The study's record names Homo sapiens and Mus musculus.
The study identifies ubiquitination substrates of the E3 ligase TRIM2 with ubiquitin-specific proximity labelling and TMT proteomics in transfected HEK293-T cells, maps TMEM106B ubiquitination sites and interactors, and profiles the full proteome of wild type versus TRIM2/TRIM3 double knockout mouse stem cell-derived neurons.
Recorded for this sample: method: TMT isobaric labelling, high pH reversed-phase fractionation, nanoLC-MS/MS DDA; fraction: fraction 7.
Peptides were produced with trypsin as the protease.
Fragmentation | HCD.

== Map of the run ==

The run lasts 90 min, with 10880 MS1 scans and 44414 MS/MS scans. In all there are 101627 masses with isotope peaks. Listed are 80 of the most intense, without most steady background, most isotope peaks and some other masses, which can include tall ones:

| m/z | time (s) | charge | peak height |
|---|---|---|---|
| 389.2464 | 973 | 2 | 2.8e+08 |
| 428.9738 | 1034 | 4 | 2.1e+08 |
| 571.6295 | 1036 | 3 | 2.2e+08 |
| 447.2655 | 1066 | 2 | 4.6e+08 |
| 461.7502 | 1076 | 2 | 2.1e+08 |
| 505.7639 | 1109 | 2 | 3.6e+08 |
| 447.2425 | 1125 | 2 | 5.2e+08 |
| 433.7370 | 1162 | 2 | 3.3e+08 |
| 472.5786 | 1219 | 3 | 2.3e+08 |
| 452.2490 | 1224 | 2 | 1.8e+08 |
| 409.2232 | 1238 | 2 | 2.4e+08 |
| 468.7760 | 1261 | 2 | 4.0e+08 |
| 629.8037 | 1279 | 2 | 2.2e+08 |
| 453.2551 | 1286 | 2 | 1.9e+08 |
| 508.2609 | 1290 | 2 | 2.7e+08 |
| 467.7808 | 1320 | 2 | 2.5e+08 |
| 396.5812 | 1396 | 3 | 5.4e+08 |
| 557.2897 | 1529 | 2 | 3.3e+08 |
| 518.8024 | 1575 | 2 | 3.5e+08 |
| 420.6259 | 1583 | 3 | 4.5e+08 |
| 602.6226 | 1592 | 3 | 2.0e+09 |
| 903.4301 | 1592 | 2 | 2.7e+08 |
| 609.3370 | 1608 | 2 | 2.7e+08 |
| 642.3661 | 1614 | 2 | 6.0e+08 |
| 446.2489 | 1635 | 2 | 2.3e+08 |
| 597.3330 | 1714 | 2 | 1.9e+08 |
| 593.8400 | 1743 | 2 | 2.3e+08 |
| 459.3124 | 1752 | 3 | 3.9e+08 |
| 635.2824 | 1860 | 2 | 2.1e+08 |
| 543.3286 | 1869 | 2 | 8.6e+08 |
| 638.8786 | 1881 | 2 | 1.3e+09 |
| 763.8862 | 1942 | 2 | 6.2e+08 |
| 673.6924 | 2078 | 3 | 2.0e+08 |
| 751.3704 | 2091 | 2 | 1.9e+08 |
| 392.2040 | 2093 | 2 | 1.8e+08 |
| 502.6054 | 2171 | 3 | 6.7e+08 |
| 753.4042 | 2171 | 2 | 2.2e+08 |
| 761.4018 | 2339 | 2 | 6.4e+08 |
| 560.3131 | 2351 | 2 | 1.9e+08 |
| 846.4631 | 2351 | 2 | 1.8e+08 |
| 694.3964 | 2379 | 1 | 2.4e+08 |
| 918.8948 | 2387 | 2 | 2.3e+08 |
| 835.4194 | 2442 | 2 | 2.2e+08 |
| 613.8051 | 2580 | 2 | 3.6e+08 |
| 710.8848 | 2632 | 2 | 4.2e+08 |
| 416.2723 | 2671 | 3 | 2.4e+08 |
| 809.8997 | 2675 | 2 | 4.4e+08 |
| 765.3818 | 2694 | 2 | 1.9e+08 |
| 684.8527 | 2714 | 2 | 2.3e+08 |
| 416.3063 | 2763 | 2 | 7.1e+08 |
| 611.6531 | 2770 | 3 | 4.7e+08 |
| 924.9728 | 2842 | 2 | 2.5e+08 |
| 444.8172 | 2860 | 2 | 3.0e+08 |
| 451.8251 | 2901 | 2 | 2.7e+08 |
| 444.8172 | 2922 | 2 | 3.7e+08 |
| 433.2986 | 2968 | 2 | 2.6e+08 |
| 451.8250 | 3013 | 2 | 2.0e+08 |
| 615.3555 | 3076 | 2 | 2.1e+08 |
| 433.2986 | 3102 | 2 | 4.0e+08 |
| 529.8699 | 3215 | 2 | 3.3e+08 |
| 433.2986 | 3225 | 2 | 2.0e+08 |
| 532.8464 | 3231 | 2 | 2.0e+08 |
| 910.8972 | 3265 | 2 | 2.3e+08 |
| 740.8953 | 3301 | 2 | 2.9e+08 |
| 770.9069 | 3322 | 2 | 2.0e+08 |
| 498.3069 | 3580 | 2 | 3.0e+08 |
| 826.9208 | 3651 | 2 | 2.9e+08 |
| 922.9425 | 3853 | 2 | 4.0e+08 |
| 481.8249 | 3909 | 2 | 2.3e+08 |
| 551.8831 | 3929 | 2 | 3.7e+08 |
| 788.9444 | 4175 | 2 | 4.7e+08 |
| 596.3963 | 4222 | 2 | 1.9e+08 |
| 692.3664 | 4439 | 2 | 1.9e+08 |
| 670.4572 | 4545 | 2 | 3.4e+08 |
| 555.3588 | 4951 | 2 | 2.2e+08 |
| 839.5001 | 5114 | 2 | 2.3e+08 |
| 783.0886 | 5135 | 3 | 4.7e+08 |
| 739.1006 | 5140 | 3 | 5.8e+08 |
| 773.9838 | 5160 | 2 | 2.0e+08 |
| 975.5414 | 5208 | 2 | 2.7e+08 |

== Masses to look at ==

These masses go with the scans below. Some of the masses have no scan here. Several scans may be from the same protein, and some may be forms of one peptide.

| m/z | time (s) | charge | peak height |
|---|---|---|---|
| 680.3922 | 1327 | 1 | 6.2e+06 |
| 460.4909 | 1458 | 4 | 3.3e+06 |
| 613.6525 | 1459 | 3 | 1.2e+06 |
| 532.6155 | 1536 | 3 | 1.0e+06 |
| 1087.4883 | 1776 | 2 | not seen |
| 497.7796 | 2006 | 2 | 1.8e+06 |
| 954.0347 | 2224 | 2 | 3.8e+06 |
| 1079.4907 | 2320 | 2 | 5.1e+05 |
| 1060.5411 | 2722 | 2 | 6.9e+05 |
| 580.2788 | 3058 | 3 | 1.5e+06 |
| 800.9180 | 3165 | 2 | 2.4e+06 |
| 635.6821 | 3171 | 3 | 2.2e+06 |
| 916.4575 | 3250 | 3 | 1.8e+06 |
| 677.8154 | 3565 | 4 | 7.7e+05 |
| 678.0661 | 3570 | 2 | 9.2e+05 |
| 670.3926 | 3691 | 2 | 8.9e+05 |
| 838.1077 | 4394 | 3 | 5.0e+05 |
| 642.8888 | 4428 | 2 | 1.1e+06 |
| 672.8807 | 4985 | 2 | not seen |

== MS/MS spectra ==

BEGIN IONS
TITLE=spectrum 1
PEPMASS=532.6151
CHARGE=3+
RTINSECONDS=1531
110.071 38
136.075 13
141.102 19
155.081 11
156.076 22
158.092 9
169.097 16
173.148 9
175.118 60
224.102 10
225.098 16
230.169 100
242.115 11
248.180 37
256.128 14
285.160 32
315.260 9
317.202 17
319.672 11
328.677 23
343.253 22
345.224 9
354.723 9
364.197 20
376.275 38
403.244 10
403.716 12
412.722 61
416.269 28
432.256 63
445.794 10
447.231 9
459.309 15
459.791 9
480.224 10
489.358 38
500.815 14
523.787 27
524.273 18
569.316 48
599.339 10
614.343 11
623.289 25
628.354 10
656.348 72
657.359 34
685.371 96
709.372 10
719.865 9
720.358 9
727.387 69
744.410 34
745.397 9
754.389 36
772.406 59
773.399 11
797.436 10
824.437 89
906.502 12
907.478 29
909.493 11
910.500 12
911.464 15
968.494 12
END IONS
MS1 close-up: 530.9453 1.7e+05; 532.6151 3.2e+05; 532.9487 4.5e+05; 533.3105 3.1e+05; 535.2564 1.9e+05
Sequence: (+229.16)-SVDPGSPASHSGLR
P(correct): 0.99
Alternatives: nothing close
From: Na(+)/H(+) exchange regulatory cofactor NHE-RF2 (Nherf2, Q9JHL1)
Peak identities:
ion	m/z
y1	175.118
y3	345.224
y4	432.256
y5	569.316
y5 2+	285.160
y6	656.348
y6 2+	328.677
y7	727.387
y7 2+	364.197
y8	824.437
y8 2+	412.722
y9	911.464
y10	968.494
b1	317.202
b2	416.269
b4	628.354
b5	685.371
b6	772.406
y1-NH3	158.092
y6-H2O 2+	319.672
y7-H2O	709.372
y8-H2O 2+	403.716
y9-H2O 2+	447.231
y11-H2O 2+	524.273
b6-H2O	754.389
a6	744.410
internal PA-CO	141.102
internal PG	155.081
internal PA	169.097
internal PGS-H2O	224.102
internal SH	225.098
internal PGS	242.115
internal SPA	256.128
internal PASHS	480.224
immonium H	110.071
intact tag	230.169

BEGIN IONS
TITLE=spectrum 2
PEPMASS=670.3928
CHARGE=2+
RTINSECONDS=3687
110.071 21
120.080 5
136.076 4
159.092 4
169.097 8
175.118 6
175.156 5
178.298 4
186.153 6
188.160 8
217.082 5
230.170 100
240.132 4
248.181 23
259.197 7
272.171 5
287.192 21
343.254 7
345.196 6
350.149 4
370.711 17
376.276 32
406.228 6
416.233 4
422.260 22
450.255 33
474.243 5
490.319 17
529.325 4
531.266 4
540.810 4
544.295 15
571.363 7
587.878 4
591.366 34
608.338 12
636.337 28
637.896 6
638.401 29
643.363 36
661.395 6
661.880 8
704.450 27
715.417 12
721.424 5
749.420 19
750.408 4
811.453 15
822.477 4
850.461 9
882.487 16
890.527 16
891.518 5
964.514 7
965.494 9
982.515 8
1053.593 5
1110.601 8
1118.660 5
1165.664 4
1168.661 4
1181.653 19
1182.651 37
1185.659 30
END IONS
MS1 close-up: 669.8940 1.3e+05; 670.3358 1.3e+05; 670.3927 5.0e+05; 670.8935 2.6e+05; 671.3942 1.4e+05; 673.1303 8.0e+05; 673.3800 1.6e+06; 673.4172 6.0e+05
Sequence: (+229.16)-GYWLTNK(+229.16)
P(correct): 0.99
Alternatives: nothing close
From: CMP-N-acetylneuraminate-poly-alpha-2,8-sialyltransferase (St8sia4, Q64692) (or a close relative)
Peak identities:
ion	m/z
y1	376.276
y2	490.319
y3	591.366
y4	704.450
y5	890.527
y6	1053.593
b1	287.192
b2	450.255
b3	636.337
b4	749.420
b5	850.461
b6	964.514
a1	259.197
a2	422.260
a3	608.338
a4	721.424
a5	822.477
prec-NH3 2+	661.880
immonium Y	136.076
immonium W	159.092
intact tag	230.170

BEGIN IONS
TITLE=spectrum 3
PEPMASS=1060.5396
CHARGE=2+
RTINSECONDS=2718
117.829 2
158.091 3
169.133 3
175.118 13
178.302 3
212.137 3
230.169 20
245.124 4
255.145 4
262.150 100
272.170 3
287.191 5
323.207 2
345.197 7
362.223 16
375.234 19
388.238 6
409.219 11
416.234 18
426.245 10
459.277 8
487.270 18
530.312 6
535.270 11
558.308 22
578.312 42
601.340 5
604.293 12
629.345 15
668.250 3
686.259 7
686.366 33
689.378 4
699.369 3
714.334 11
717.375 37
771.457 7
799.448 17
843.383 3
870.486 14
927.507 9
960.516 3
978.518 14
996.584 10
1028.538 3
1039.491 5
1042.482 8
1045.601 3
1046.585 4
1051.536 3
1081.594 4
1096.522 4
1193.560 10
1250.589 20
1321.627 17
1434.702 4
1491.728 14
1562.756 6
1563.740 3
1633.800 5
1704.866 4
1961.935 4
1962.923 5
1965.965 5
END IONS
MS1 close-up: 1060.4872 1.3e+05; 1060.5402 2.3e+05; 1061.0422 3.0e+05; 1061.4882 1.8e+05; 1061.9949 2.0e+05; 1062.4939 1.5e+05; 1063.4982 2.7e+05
Sequence: (+229.16)-GEAAAGIAGPGPVEAGC(+57.02)PGPR
P(correct): 0.99
Alternatives: nothing close
From: XK-related protein 7 (Xkr7, Q5GH64)
Peak identities:
ion	m/z
y1	175.118
y2	272.170
y4	426.245
y7	714.334
y8	843.383
y10	1039.491
y11	1096.522
y12	1193.560
y13	1250.589
y14	1321.627
y15	1434.702
y16	1491.728
y17	1562.756
y18	1633.800
y19	1704.866
b1	287.191
b2	416.234
b3	487.270
b4	558.308
b5	629.345
b6	686.366
b7	799.448
b8	870.486
b9	927.507
b11	1081.594
y1-NH3	158.091
y2-NH3	255.145
y4-NH3	409.219
a2	388.238
a3	459.277
a4	530.312
a7	771.457
prec-H2O 2+	1051.536
intact tag	230.169

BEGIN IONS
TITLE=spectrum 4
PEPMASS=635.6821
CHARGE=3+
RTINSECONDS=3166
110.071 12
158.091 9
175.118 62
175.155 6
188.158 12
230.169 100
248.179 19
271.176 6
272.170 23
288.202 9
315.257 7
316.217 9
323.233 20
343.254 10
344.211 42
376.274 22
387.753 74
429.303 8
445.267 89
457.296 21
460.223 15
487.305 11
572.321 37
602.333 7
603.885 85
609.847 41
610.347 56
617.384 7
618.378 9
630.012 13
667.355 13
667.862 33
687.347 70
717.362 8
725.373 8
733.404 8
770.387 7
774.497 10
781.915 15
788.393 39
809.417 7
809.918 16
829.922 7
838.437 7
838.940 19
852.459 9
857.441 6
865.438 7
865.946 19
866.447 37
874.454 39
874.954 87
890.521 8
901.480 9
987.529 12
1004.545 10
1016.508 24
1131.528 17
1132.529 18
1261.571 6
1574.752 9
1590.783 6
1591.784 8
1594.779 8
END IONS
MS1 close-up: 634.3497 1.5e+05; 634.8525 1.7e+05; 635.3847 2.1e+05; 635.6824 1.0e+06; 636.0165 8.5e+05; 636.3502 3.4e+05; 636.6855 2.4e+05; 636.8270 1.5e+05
Sequence: (+229.16)-NLDDTIDDEK(+229.16)LR
P(correct): 0.99
Alternatives: nothing close
From: Polyadenylate-binding protein (Pabpc4, Q6PHQ9) (or a close relative)
Peak identities:
ion	m/z
y1	175.118
y2	288.202
y3 2+	323.233
y4	774.497
y4 2+	387.753
y5 2+	445.267
y6	1004.545
y8 2+	609.847
y9 2+	667.355
b1	344.211
b2	457.296
b3	572.321
b4	687.347
b5	788.393
b6	901.480
b7	1016.508
b8	1131.528
b10 2+	809.417
y1-NH3	158.091
y2-NH3	271.176
y6-NH3	987.529
b5-H2O	770.387
b11-NH3 2+	857.441
a1	316.217
a2	429.303
prec-NH3 3+	630.012
internal EK(+229.16)	487.305
internal DEK(+229.16)	602.333
internal DDEK(+229.16)	717.362
intact tag	230.169
y8 2+ isotope	610.347
b8 isotope	1132.529

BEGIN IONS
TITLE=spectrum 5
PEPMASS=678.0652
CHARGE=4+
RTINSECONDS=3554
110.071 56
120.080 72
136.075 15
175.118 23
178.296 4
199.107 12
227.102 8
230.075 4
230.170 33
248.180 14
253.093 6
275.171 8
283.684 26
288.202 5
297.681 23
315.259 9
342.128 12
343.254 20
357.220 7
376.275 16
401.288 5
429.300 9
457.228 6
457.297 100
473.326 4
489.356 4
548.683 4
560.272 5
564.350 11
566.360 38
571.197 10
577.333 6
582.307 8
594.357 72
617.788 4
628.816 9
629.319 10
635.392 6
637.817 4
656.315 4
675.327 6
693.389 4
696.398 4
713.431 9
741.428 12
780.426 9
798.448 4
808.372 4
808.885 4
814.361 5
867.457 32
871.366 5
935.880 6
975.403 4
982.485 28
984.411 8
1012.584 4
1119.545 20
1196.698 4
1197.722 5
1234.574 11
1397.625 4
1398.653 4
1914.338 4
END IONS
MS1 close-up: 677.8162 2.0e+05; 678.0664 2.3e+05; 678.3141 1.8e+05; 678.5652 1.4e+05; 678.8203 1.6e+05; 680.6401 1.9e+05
Sequence: (+229.16)-INHFPEDNDYDHDSSEYLLR via the M+1 peak
P(correct): 0.99
Alternatives: nothing close
From: Voltage-dependent calcium channel gamma-4 subunit (Cacng4, Q9JJV4)
Peak identities:
ion	m/z
y1	175.118
y2	288.202
y3	401.288
y4	564.350
y5	693.389
y6	780.426
y7	867.457
y8	982.485
y9	1119.545
y9 2+	560.272
y10	1234.574
y10 2+	617.788
y11	1397.625
y14 2+	871.366
y15 2+	935.880
y16 2+	984.411
b1	343.254
b2	457.297
b3	594.357
b3 2+	297.681
b4	741.428
b9 2+	656.315
y16-H2O 2+	975.403
b3-NH3	577.333
a1	315.259
a2	429.300
a3	566.360
a4	713.431
internal PE-CO	199.107
internal PE	227.102
internal DN	230.075
internal DH	253.093
internal PED	342.128
internal PEDND	571.197
immonium H	110.071
immonium F	120.080
immonium Y	136.075
intact tag	230.170

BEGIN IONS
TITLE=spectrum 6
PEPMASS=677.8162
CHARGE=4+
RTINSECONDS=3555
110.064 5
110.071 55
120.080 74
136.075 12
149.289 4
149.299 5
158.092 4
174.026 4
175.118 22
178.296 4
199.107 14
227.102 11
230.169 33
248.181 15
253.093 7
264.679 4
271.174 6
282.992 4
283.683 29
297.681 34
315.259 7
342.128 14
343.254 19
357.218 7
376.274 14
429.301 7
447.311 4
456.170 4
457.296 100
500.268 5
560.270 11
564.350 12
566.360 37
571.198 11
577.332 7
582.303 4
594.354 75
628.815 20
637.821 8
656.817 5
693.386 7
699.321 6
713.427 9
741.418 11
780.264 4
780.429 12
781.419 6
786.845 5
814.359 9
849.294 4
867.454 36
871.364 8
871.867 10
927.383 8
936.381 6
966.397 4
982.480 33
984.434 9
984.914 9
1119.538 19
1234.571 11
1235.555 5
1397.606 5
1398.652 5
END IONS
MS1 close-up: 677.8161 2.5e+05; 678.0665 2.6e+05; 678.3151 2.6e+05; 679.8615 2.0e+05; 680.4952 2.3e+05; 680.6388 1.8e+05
Sequence: (+229.16)-INHFPEDNDYDHDSSEYLLR
P(correct): 0.99
Alternatives: nothing close
From: Voltage-dependent calcium channel gamma-4 subunit (Cacng4, Q9JJV4)
Peak identities:
ion	m/z
y1	175.118
y4	564.350
y5	693.386
y6	780.429
y7	867.454
y8	982.480
y9	1119.538
y9 2+	560.270
y10	1234.571
y11 2+	699.321
y14 2+	871.364
b1	343.254
b2	457.296
b3	594.354
b3 2+	297.681
b4	741.418
y1-NH3	158.092
y2-NH3	271.174
y15-NH3 2+	927.383
b3-NH3	577.332
b11-NH3 2+	786.845
a1	315.259
a2	429.301
a3	566.360
a4	713.427
internal PE-CO	199.107
internal PE	227.102
internal DH	253.093
internal PED	342.128
internal PEDN	456.170
internal PEDND	571.198
immonium H	110.071
immonium F	120.080
immonium Y	136.075
intact tag	230.169
y14 2+ isotope	871.867

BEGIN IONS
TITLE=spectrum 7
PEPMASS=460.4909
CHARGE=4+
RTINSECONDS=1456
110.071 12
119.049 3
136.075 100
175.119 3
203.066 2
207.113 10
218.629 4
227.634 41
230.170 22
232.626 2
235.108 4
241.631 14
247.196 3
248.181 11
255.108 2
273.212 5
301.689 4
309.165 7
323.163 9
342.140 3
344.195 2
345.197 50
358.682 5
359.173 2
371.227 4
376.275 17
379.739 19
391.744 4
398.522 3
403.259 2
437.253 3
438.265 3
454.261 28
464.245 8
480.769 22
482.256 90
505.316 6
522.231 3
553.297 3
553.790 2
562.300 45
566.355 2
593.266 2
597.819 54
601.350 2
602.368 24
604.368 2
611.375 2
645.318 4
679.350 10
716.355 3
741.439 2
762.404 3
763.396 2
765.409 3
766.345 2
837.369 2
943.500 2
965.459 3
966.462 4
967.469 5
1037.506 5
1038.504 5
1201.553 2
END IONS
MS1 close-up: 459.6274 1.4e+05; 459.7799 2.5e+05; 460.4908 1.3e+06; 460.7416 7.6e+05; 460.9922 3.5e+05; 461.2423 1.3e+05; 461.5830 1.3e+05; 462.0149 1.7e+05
Sequence: (+229.16)-DHYAYSDRPEK(+229.16)
P(correct): 0.99
Alternatives: nothing close
From: Protein transport protein Sec16A (Sec16a, E9QAT4)
Peak identities:
ion	m/z
y1	376.275
y2	505.316
y3	602.368
y3 2+	301.689
y4 2+	379.739
y5 2+	437.253
y6 2+	480.769
y7 2+	562.300
y8 2+	597.819
y9 2+	679.350
b1	345.197
b2	482.256
b2 2+	241.631
b3	645.318
b3 2+	323.163
b4	716.355
b4 2+	358.682
y4-NH3	741.439
y4-NH3 2+	371.227
y6-NH3	943.500
y7-H2O 2+	553.297
y7-NH3 2+	553.790
b2-H2O	464.245
b2-H2O 2+	232.626
a2	454.261
internal SD	203.066
internal YA-CO	207.113
internal YA	235.108
internal YSDR	522.231
immonium H	110.071
immonium Y	136.075
intact tag	230.170

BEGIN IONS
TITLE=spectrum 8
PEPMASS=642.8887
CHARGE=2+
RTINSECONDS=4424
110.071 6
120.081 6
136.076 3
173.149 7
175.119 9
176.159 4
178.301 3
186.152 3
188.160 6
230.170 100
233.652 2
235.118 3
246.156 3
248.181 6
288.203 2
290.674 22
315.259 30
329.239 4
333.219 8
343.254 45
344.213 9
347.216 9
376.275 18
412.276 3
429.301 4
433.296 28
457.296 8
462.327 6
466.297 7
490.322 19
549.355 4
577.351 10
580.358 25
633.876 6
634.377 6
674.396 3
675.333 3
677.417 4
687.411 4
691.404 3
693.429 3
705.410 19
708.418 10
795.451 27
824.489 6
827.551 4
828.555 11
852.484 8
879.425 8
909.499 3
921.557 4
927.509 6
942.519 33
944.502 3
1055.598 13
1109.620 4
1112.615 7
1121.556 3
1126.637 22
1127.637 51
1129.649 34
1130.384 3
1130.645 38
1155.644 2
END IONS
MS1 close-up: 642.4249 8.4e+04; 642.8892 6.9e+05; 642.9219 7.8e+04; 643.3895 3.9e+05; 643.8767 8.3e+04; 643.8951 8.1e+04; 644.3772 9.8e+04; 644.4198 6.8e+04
Sequence: (+229.16)-LFSQFGK(+229.16)
P(correct): 0.99
Alternatives: nothing close
From: Polyadenylate-binding protein (Pabpc4, Q6PHQ9) (or a close relative)
Peak identities:
ion	m/z
y1	376.275
y2	433.296
y3	580.358
y4	708.418
y5	795.451
y6	942.519
b1	343.254
b2	490.322
b3	577.351
b4	705.410
b5	852.484
b6	909.499
y4-NH3	691.404
a1	315.259
a2	462.327
a3	549.355
a4	677.417
prec-H2O 2+	633.876
prec-NH3 2+	634.377
immonium F	120.081
intact tag	230.170

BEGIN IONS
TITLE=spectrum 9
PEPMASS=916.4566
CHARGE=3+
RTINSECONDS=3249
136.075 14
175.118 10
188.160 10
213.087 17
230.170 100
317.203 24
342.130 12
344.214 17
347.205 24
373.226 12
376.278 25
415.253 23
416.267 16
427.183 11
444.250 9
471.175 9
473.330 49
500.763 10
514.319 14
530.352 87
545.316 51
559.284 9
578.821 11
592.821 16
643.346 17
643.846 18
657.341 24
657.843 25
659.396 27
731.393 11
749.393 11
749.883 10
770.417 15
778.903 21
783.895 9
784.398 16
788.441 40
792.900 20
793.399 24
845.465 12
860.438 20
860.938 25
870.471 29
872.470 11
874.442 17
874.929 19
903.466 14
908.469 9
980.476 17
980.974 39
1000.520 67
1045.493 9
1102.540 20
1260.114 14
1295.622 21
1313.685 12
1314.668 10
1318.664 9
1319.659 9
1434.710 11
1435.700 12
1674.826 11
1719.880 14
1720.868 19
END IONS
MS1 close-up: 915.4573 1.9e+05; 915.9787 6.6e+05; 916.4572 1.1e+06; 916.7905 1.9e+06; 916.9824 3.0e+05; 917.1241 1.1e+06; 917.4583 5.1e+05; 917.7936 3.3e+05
Sequence: (+229.16)-SVEWRPAEEPSSYPDEEGPK(+229.16)
P(correct): 0.99
Alternatives: nothing close
From: Procollagen galactosyltransferase 1 (Colgalt1, Q8K297)
Peak identities:
ion	m/z
y1	376.278
y2	473.330
y3	530.352
y4	659.396
y5	788.441
y6	903.466
y7	1000.520
y7 2+	500.763
y11	1434.710
b1	317.203
b2	416.267
b3	545.316
b4	731.393
b5 2+	444.250
b8 2+	592.821
b9	1313.685
b9 2+	657.341
b11 2+	749.393
b12 2+	792.900
b13 2+	874.442
b15 2+	980.476
b5-NH3	870.471
b12-H2O 2+	783.895
internal PD	213.087
internal PDE	342.130
internal PAEE	427.183
internal PDEE	471.175
immonium Y	136.075
intact tag	230.170
b9 2+ isotope	657.843
b12-H2O 2+ isotope	784.398
b12 2+ isotope	793.399
b15 2+ isotope	980.974

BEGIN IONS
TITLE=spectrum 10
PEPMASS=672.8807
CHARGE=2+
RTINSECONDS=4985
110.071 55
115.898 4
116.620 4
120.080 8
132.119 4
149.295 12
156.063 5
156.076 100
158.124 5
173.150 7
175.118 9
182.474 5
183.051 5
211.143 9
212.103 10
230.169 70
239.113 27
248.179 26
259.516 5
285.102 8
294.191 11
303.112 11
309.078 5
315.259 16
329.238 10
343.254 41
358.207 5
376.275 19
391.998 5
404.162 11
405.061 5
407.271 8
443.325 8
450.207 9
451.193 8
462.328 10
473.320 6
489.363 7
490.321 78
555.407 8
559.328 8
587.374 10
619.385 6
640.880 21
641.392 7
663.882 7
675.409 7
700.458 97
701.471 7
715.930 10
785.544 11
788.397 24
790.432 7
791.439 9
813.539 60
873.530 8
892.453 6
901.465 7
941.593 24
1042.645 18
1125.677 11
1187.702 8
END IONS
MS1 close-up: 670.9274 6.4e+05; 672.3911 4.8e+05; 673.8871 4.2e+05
Sequence: (+229.16)-LFPLIQTM(+15.99)H
P(correct): 0.99
Alternatives: nothing close
From: Polyadenylate-binding protein (Pabpc4, Q6PHQ9)
Peak identities:
ion	m/z
y1	156.076
y2	303.112
y3	404.162
b1	343.254
b2	490.321
b3	587.374
b4	700.458
b5	813.539
b6	941.593
b7	1042.645
y2-CH4SO	239.113
y2-H2O	285.102
y7-CH4SO	791.439
b8-CH4SO	1125.677
a1	315.259
a2	462.328
a5	785.544
prec-CH4SO 2+	640.880
internal PL	211.143
immonium H	110.071
immonium F	120.080
intact tag	230.169

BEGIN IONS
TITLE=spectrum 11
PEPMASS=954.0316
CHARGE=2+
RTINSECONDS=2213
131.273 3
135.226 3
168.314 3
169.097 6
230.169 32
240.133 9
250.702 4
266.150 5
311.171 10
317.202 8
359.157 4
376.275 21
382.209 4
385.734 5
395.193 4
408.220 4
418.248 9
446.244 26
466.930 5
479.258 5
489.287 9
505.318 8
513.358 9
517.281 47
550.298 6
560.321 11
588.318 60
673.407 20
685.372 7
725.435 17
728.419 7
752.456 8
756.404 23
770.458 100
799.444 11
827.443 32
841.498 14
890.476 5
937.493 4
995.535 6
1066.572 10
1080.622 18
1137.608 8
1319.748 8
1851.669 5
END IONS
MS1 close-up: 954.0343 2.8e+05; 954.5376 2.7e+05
Sequence: (+229.16)-SEAAPAAPAAAPPAEK(+229.16)
P(correct): 0.99
Alternatives: nothing close
From: Histone H1.2 (H1-2, P15864)
Peak identities:
ion	m/z
y1	376.275
y2	505.318
y4	673.407
y5	770.458
y6	841.498
y9	1080.622
y12	1319.748
b1	317.202
b2	446.244
b3	517.281
b4	588.318
b5	685.372
b6	756.404
b7	827.443
b9	995.535
b10	1066.572
b11	1137.608
y5-H2O	752.456
a2	418.248
a3	489.287
a4	560.321
a7	799.444
internal AP	169.097
internal AAP	240.133
internal APP	266.150
internal AAPA	311.171
internal PPAE	395.193
internal PAAPAA	479.258
intact tag	230.169

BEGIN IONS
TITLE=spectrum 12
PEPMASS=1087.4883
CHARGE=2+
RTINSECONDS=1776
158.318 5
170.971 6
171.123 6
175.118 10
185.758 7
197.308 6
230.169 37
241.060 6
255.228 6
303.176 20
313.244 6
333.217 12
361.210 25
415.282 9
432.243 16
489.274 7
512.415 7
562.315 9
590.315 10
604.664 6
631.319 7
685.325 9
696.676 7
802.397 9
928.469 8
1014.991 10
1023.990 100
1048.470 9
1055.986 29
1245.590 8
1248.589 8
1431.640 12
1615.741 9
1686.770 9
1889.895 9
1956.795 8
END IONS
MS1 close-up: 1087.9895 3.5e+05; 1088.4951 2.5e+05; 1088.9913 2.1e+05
Sequence: (+229.16)-MAGTM(+15.99)ETSEM(+15.99)VNGAAEQR
P(correct): 0.90
Alternatives: nothing close
From: Spectrin beta chain, non-erythrocytic 1 (Sptbn1, Q62261)
Peak identities:
ion	m/z
y1	175.118
y2	303.176
y6	631.319
b1	361.210
b2	432.243
b4	590.315
b6-CH4SO	802.397
a1	333.217
intact tag	230.169

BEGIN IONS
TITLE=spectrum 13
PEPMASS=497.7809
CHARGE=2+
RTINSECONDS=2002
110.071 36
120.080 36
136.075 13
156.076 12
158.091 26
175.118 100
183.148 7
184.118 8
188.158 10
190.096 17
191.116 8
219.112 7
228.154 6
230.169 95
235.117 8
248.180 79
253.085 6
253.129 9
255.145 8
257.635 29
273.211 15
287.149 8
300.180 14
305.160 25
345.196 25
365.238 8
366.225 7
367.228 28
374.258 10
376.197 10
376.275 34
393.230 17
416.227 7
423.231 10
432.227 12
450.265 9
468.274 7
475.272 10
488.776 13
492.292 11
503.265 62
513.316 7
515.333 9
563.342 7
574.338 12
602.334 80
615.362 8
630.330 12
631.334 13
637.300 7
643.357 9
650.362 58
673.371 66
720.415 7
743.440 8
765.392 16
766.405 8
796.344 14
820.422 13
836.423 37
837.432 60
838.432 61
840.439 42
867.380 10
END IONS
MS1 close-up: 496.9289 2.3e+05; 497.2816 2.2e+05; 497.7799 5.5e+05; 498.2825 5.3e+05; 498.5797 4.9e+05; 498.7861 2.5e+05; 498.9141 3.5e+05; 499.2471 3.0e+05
Sequence: (+229.16)-DSAVAFR
P(correct): 0.99
Alternatives: nothing close
From: XK-related protein 7 (Xkr7, Q5GH64)
Peak identities:
ion	m/z
y1	175.118
y4	492.292
y6	650.362
b1	345.196
b2	432.227
b3	503.265
b4	602.334
b5	673.371
y1-NH3	158.091
y2-NH3	305.160
y3-NH3	376.197
a3	475.272
a4	574.338
prec-H2O 2+	488.776
immonium F	120.080
intact tag	230.169

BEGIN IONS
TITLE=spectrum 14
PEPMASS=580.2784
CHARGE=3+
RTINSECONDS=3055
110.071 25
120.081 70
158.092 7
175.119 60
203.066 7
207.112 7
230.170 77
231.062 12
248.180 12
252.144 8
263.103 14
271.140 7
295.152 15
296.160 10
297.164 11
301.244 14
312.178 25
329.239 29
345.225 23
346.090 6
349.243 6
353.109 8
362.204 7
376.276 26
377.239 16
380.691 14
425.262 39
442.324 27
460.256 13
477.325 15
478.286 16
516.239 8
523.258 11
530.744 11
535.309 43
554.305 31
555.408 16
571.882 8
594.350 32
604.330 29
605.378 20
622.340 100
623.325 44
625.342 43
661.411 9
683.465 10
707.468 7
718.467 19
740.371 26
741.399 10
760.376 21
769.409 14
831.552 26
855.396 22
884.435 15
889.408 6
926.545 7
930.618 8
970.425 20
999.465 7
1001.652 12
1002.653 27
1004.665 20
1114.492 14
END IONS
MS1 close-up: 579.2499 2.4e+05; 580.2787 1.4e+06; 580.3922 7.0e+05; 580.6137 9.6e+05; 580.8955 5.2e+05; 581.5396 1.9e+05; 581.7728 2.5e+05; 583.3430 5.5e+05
Sequence: (+229.16)-FTGSFDDDAEIHR
P(correct): 0.99
Alternatives: nothing close
From: Protein transport protein Sec16A (Sec16a, E9QAT4)
Peak identities:
ion	m/z
y1	175.119
y2	312.178
y3	425.262
y4	554.305
y5	625.342
y6	740.371
y7	855.396
y8	970.425
b1	377.239
b2	478.286
b3	535.309
b4	622.340
b5	769.409
b6	884.435
b7	999.465
b8	1114.492
y1-NH3	158.092
y2-NH3	295.152
b4-H2O	604.330
a1	349.243
internal DD-CO	203.066
internal DD	231.062
internal FD	263.103
internal DDD	346.090
immonium H	110.071
immonium F	120.081
intact tag	230.170

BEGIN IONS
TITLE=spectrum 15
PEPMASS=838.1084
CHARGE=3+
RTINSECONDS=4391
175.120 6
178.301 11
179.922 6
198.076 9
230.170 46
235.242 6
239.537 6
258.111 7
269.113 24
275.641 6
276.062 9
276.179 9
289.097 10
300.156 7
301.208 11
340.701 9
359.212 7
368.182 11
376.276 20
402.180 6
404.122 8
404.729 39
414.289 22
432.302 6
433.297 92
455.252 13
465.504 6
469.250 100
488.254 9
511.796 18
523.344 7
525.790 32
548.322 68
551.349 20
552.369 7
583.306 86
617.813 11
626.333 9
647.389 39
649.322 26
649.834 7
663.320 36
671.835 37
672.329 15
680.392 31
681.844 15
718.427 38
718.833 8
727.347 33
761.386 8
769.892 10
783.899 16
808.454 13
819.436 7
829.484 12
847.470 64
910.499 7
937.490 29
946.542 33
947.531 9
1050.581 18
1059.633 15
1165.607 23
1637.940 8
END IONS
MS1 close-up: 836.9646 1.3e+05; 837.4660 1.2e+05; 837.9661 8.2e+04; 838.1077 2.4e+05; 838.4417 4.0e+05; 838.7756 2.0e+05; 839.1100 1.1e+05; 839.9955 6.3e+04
Sequence: (+229.16)-ALHEQEIDC(+57.02)QLVEAVDGK(+229.16)
P(correct): 0.99
Alternatives: nothing close
From: Procollagen galactosyltransferase 1 (Colgalt1, Q8K297)
Peak identities:
ion	m/z
y1	376.276
y2	433.297
y3	548.322
y4	647.389
y5	718.427
y6	847.470
y7	946.542
y8	1059.633
b1	301.208
b2	414.289
b3	551.349
b3 2+	276.179
b4	680.392
b4 2+	340.701
b5	808.454
b5 2+	404.729
b6	937.490
b6 2+	469.250
b7	1050.581
b7 2+	525.790
b8	1165.607
b8 2+	583.306
b9 2+	663.320
b10 2+	727.347
b11 2+	783.899
b10-NH3 2+	718.833
internal DC(+57.02)	276.062
internal C(+57.02)Q	289.097
internal VEA	300.156
internal C(+57.02)QL	402.180
internal DC(+57.02)Q	404.122
intact tag	230.170

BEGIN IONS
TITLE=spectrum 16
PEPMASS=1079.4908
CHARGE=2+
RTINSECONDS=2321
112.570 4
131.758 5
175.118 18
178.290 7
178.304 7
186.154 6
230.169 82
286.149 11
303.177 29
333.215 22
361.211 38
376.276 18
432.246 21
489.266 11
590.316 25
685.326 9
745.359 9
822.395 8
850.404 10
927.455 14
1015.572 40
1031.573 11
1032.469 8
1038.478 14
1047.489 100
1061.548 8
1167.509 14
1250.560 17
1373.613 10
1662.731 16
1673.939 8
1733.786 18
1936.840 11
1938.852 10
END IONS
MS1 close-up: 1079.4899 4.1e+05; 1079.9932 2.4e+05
Against scan 12, the neutral mass is about 15.99 Da lighter. Shared peaks include scan 12's b1, b2, b4, y1 and y2.
Sequence: (+229.16)-MAGTMETSEM(+15.99)VNGAAEQR
P(correct): 0.99
Alternatives: nothing close
From: Spectrin beta chain, non-erythrocytic 1 (Sptbn1, Q62261)
Peak identities:
ion	m/z
y1	175.118
y2	303.177
y7	745.359
b1	361.211
b2	432.246
b3	489.266
b4	590.316
b6	850.404
b8	1038.478
b9	1167.509
y2-NH3	286.149
y16-CH4SO	1662.731
b10-CH4SO	1250.560
a1	333.215
prec-CH4SO 2+	1047.489
intact tag	230.169

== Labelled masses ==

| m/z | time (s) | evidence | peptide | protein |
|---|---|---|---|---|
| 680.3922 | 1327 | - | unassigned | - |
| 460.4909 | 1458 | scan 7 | (+229.16)-DHYAYSDRPEK(+229.16) | Sec16a |
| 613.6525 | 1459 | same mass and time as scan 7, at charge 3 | (+229.16)-DHYAYSDRPEK(+229.16) | Sec16a |
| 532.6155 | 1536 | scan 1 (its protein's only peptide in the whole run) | (+229.16)-SVDPGSPASHSGLR | Nherf2 (rests on one peptide) |
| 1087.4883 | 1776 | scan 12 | (+229.16)-MAGTM(+15.99)ETSEM(+15.99)VNGAAEQR | Sptbn1 |
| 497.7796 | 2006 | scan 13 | (+229.16)-DSAVAFR | Xkr7 |
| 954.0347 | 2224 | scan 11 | (+229.16)-SEAAPAAPAAAPPAEK(+229.16) | H1-2 |
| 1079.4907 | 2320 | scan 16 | (+229.16)-MAGTMETSEM(+15.99)VNGAAEQR | Sptbn1 |
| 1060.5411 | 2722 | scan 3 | (+229.16)-GEAAAGIAGPGPVEAGC(+57.02)PGPR | Xkr7 |
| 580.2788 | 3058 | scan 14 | (+229.16)-FTGSFDDDAEIHR | Sec16a |
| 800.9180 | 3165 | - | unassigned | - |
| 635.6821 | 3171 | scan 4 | (+229.16)-NLDDTIDDEK(+229.16)LR | Pabpc4 (or a close relative) |
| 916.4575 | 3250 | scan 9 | (+229.16)-SVEWRPAEEPSSYPDEEGPK(+229.16) | Colgalt1 |
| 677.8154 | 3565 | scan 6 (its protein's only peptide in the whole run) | (+229.16)-INHFPEDNDYDHDSSEYLLR | Cacng4 (rests on one peptide) |
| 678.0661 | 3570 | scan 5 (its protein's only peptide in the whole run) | (+229.16)-INHFPEDNDYDHDSSEYLLR via the M+1 peak | Cacng4 (rests on one peptide) |
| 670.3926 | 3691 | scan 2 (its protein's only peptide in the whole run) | (+229.16)-GYWLTNK(+229.16) | St8sia4 (or a close relative) (rests on one peptide) |
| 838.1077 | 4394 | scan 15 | (+229.16)-ALHEQEIDC(+57.02)QLVEAVDGK(+229.16) | Colgalt1 |
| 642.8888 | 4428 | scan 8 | (+229.16)-LFSQFGK(+229.16) | Pabpc4 (or a close relative) |
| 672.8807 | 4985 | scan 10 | (+229.16)-LFPLIQTM(+15.99)H | Pabpc4 |

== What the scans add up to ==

- Scans 3 and 13: 2 peptides of XK-related protein 7 (Xkr7, Q5GH64). These scans cover residues 31-51 and 143-149 of its 580 residues.
- Scans 4, 8 and 10: 3 peptides of Polyadenylate-binding protein (Pabpc4, Q6PHQ9). These scans cover residues 210-216, 300-311 and 591-599 of its 660 residues. 2 of the peptides could also come from a close relative.
- Scans 7 and 14: 2 peptides of Protein transport protein Sec16A (Sec16a, E9QAT4). These scans cover residues 1318-1328 and 1339-1351 of its 2357 residues.
- Scans 9 and 15: 2 peptides of Procollagen galactosyltransferase 1 (Colgalt1, Q8K297). These scans cover residues 109-128 and 356-373 of its 617 residues.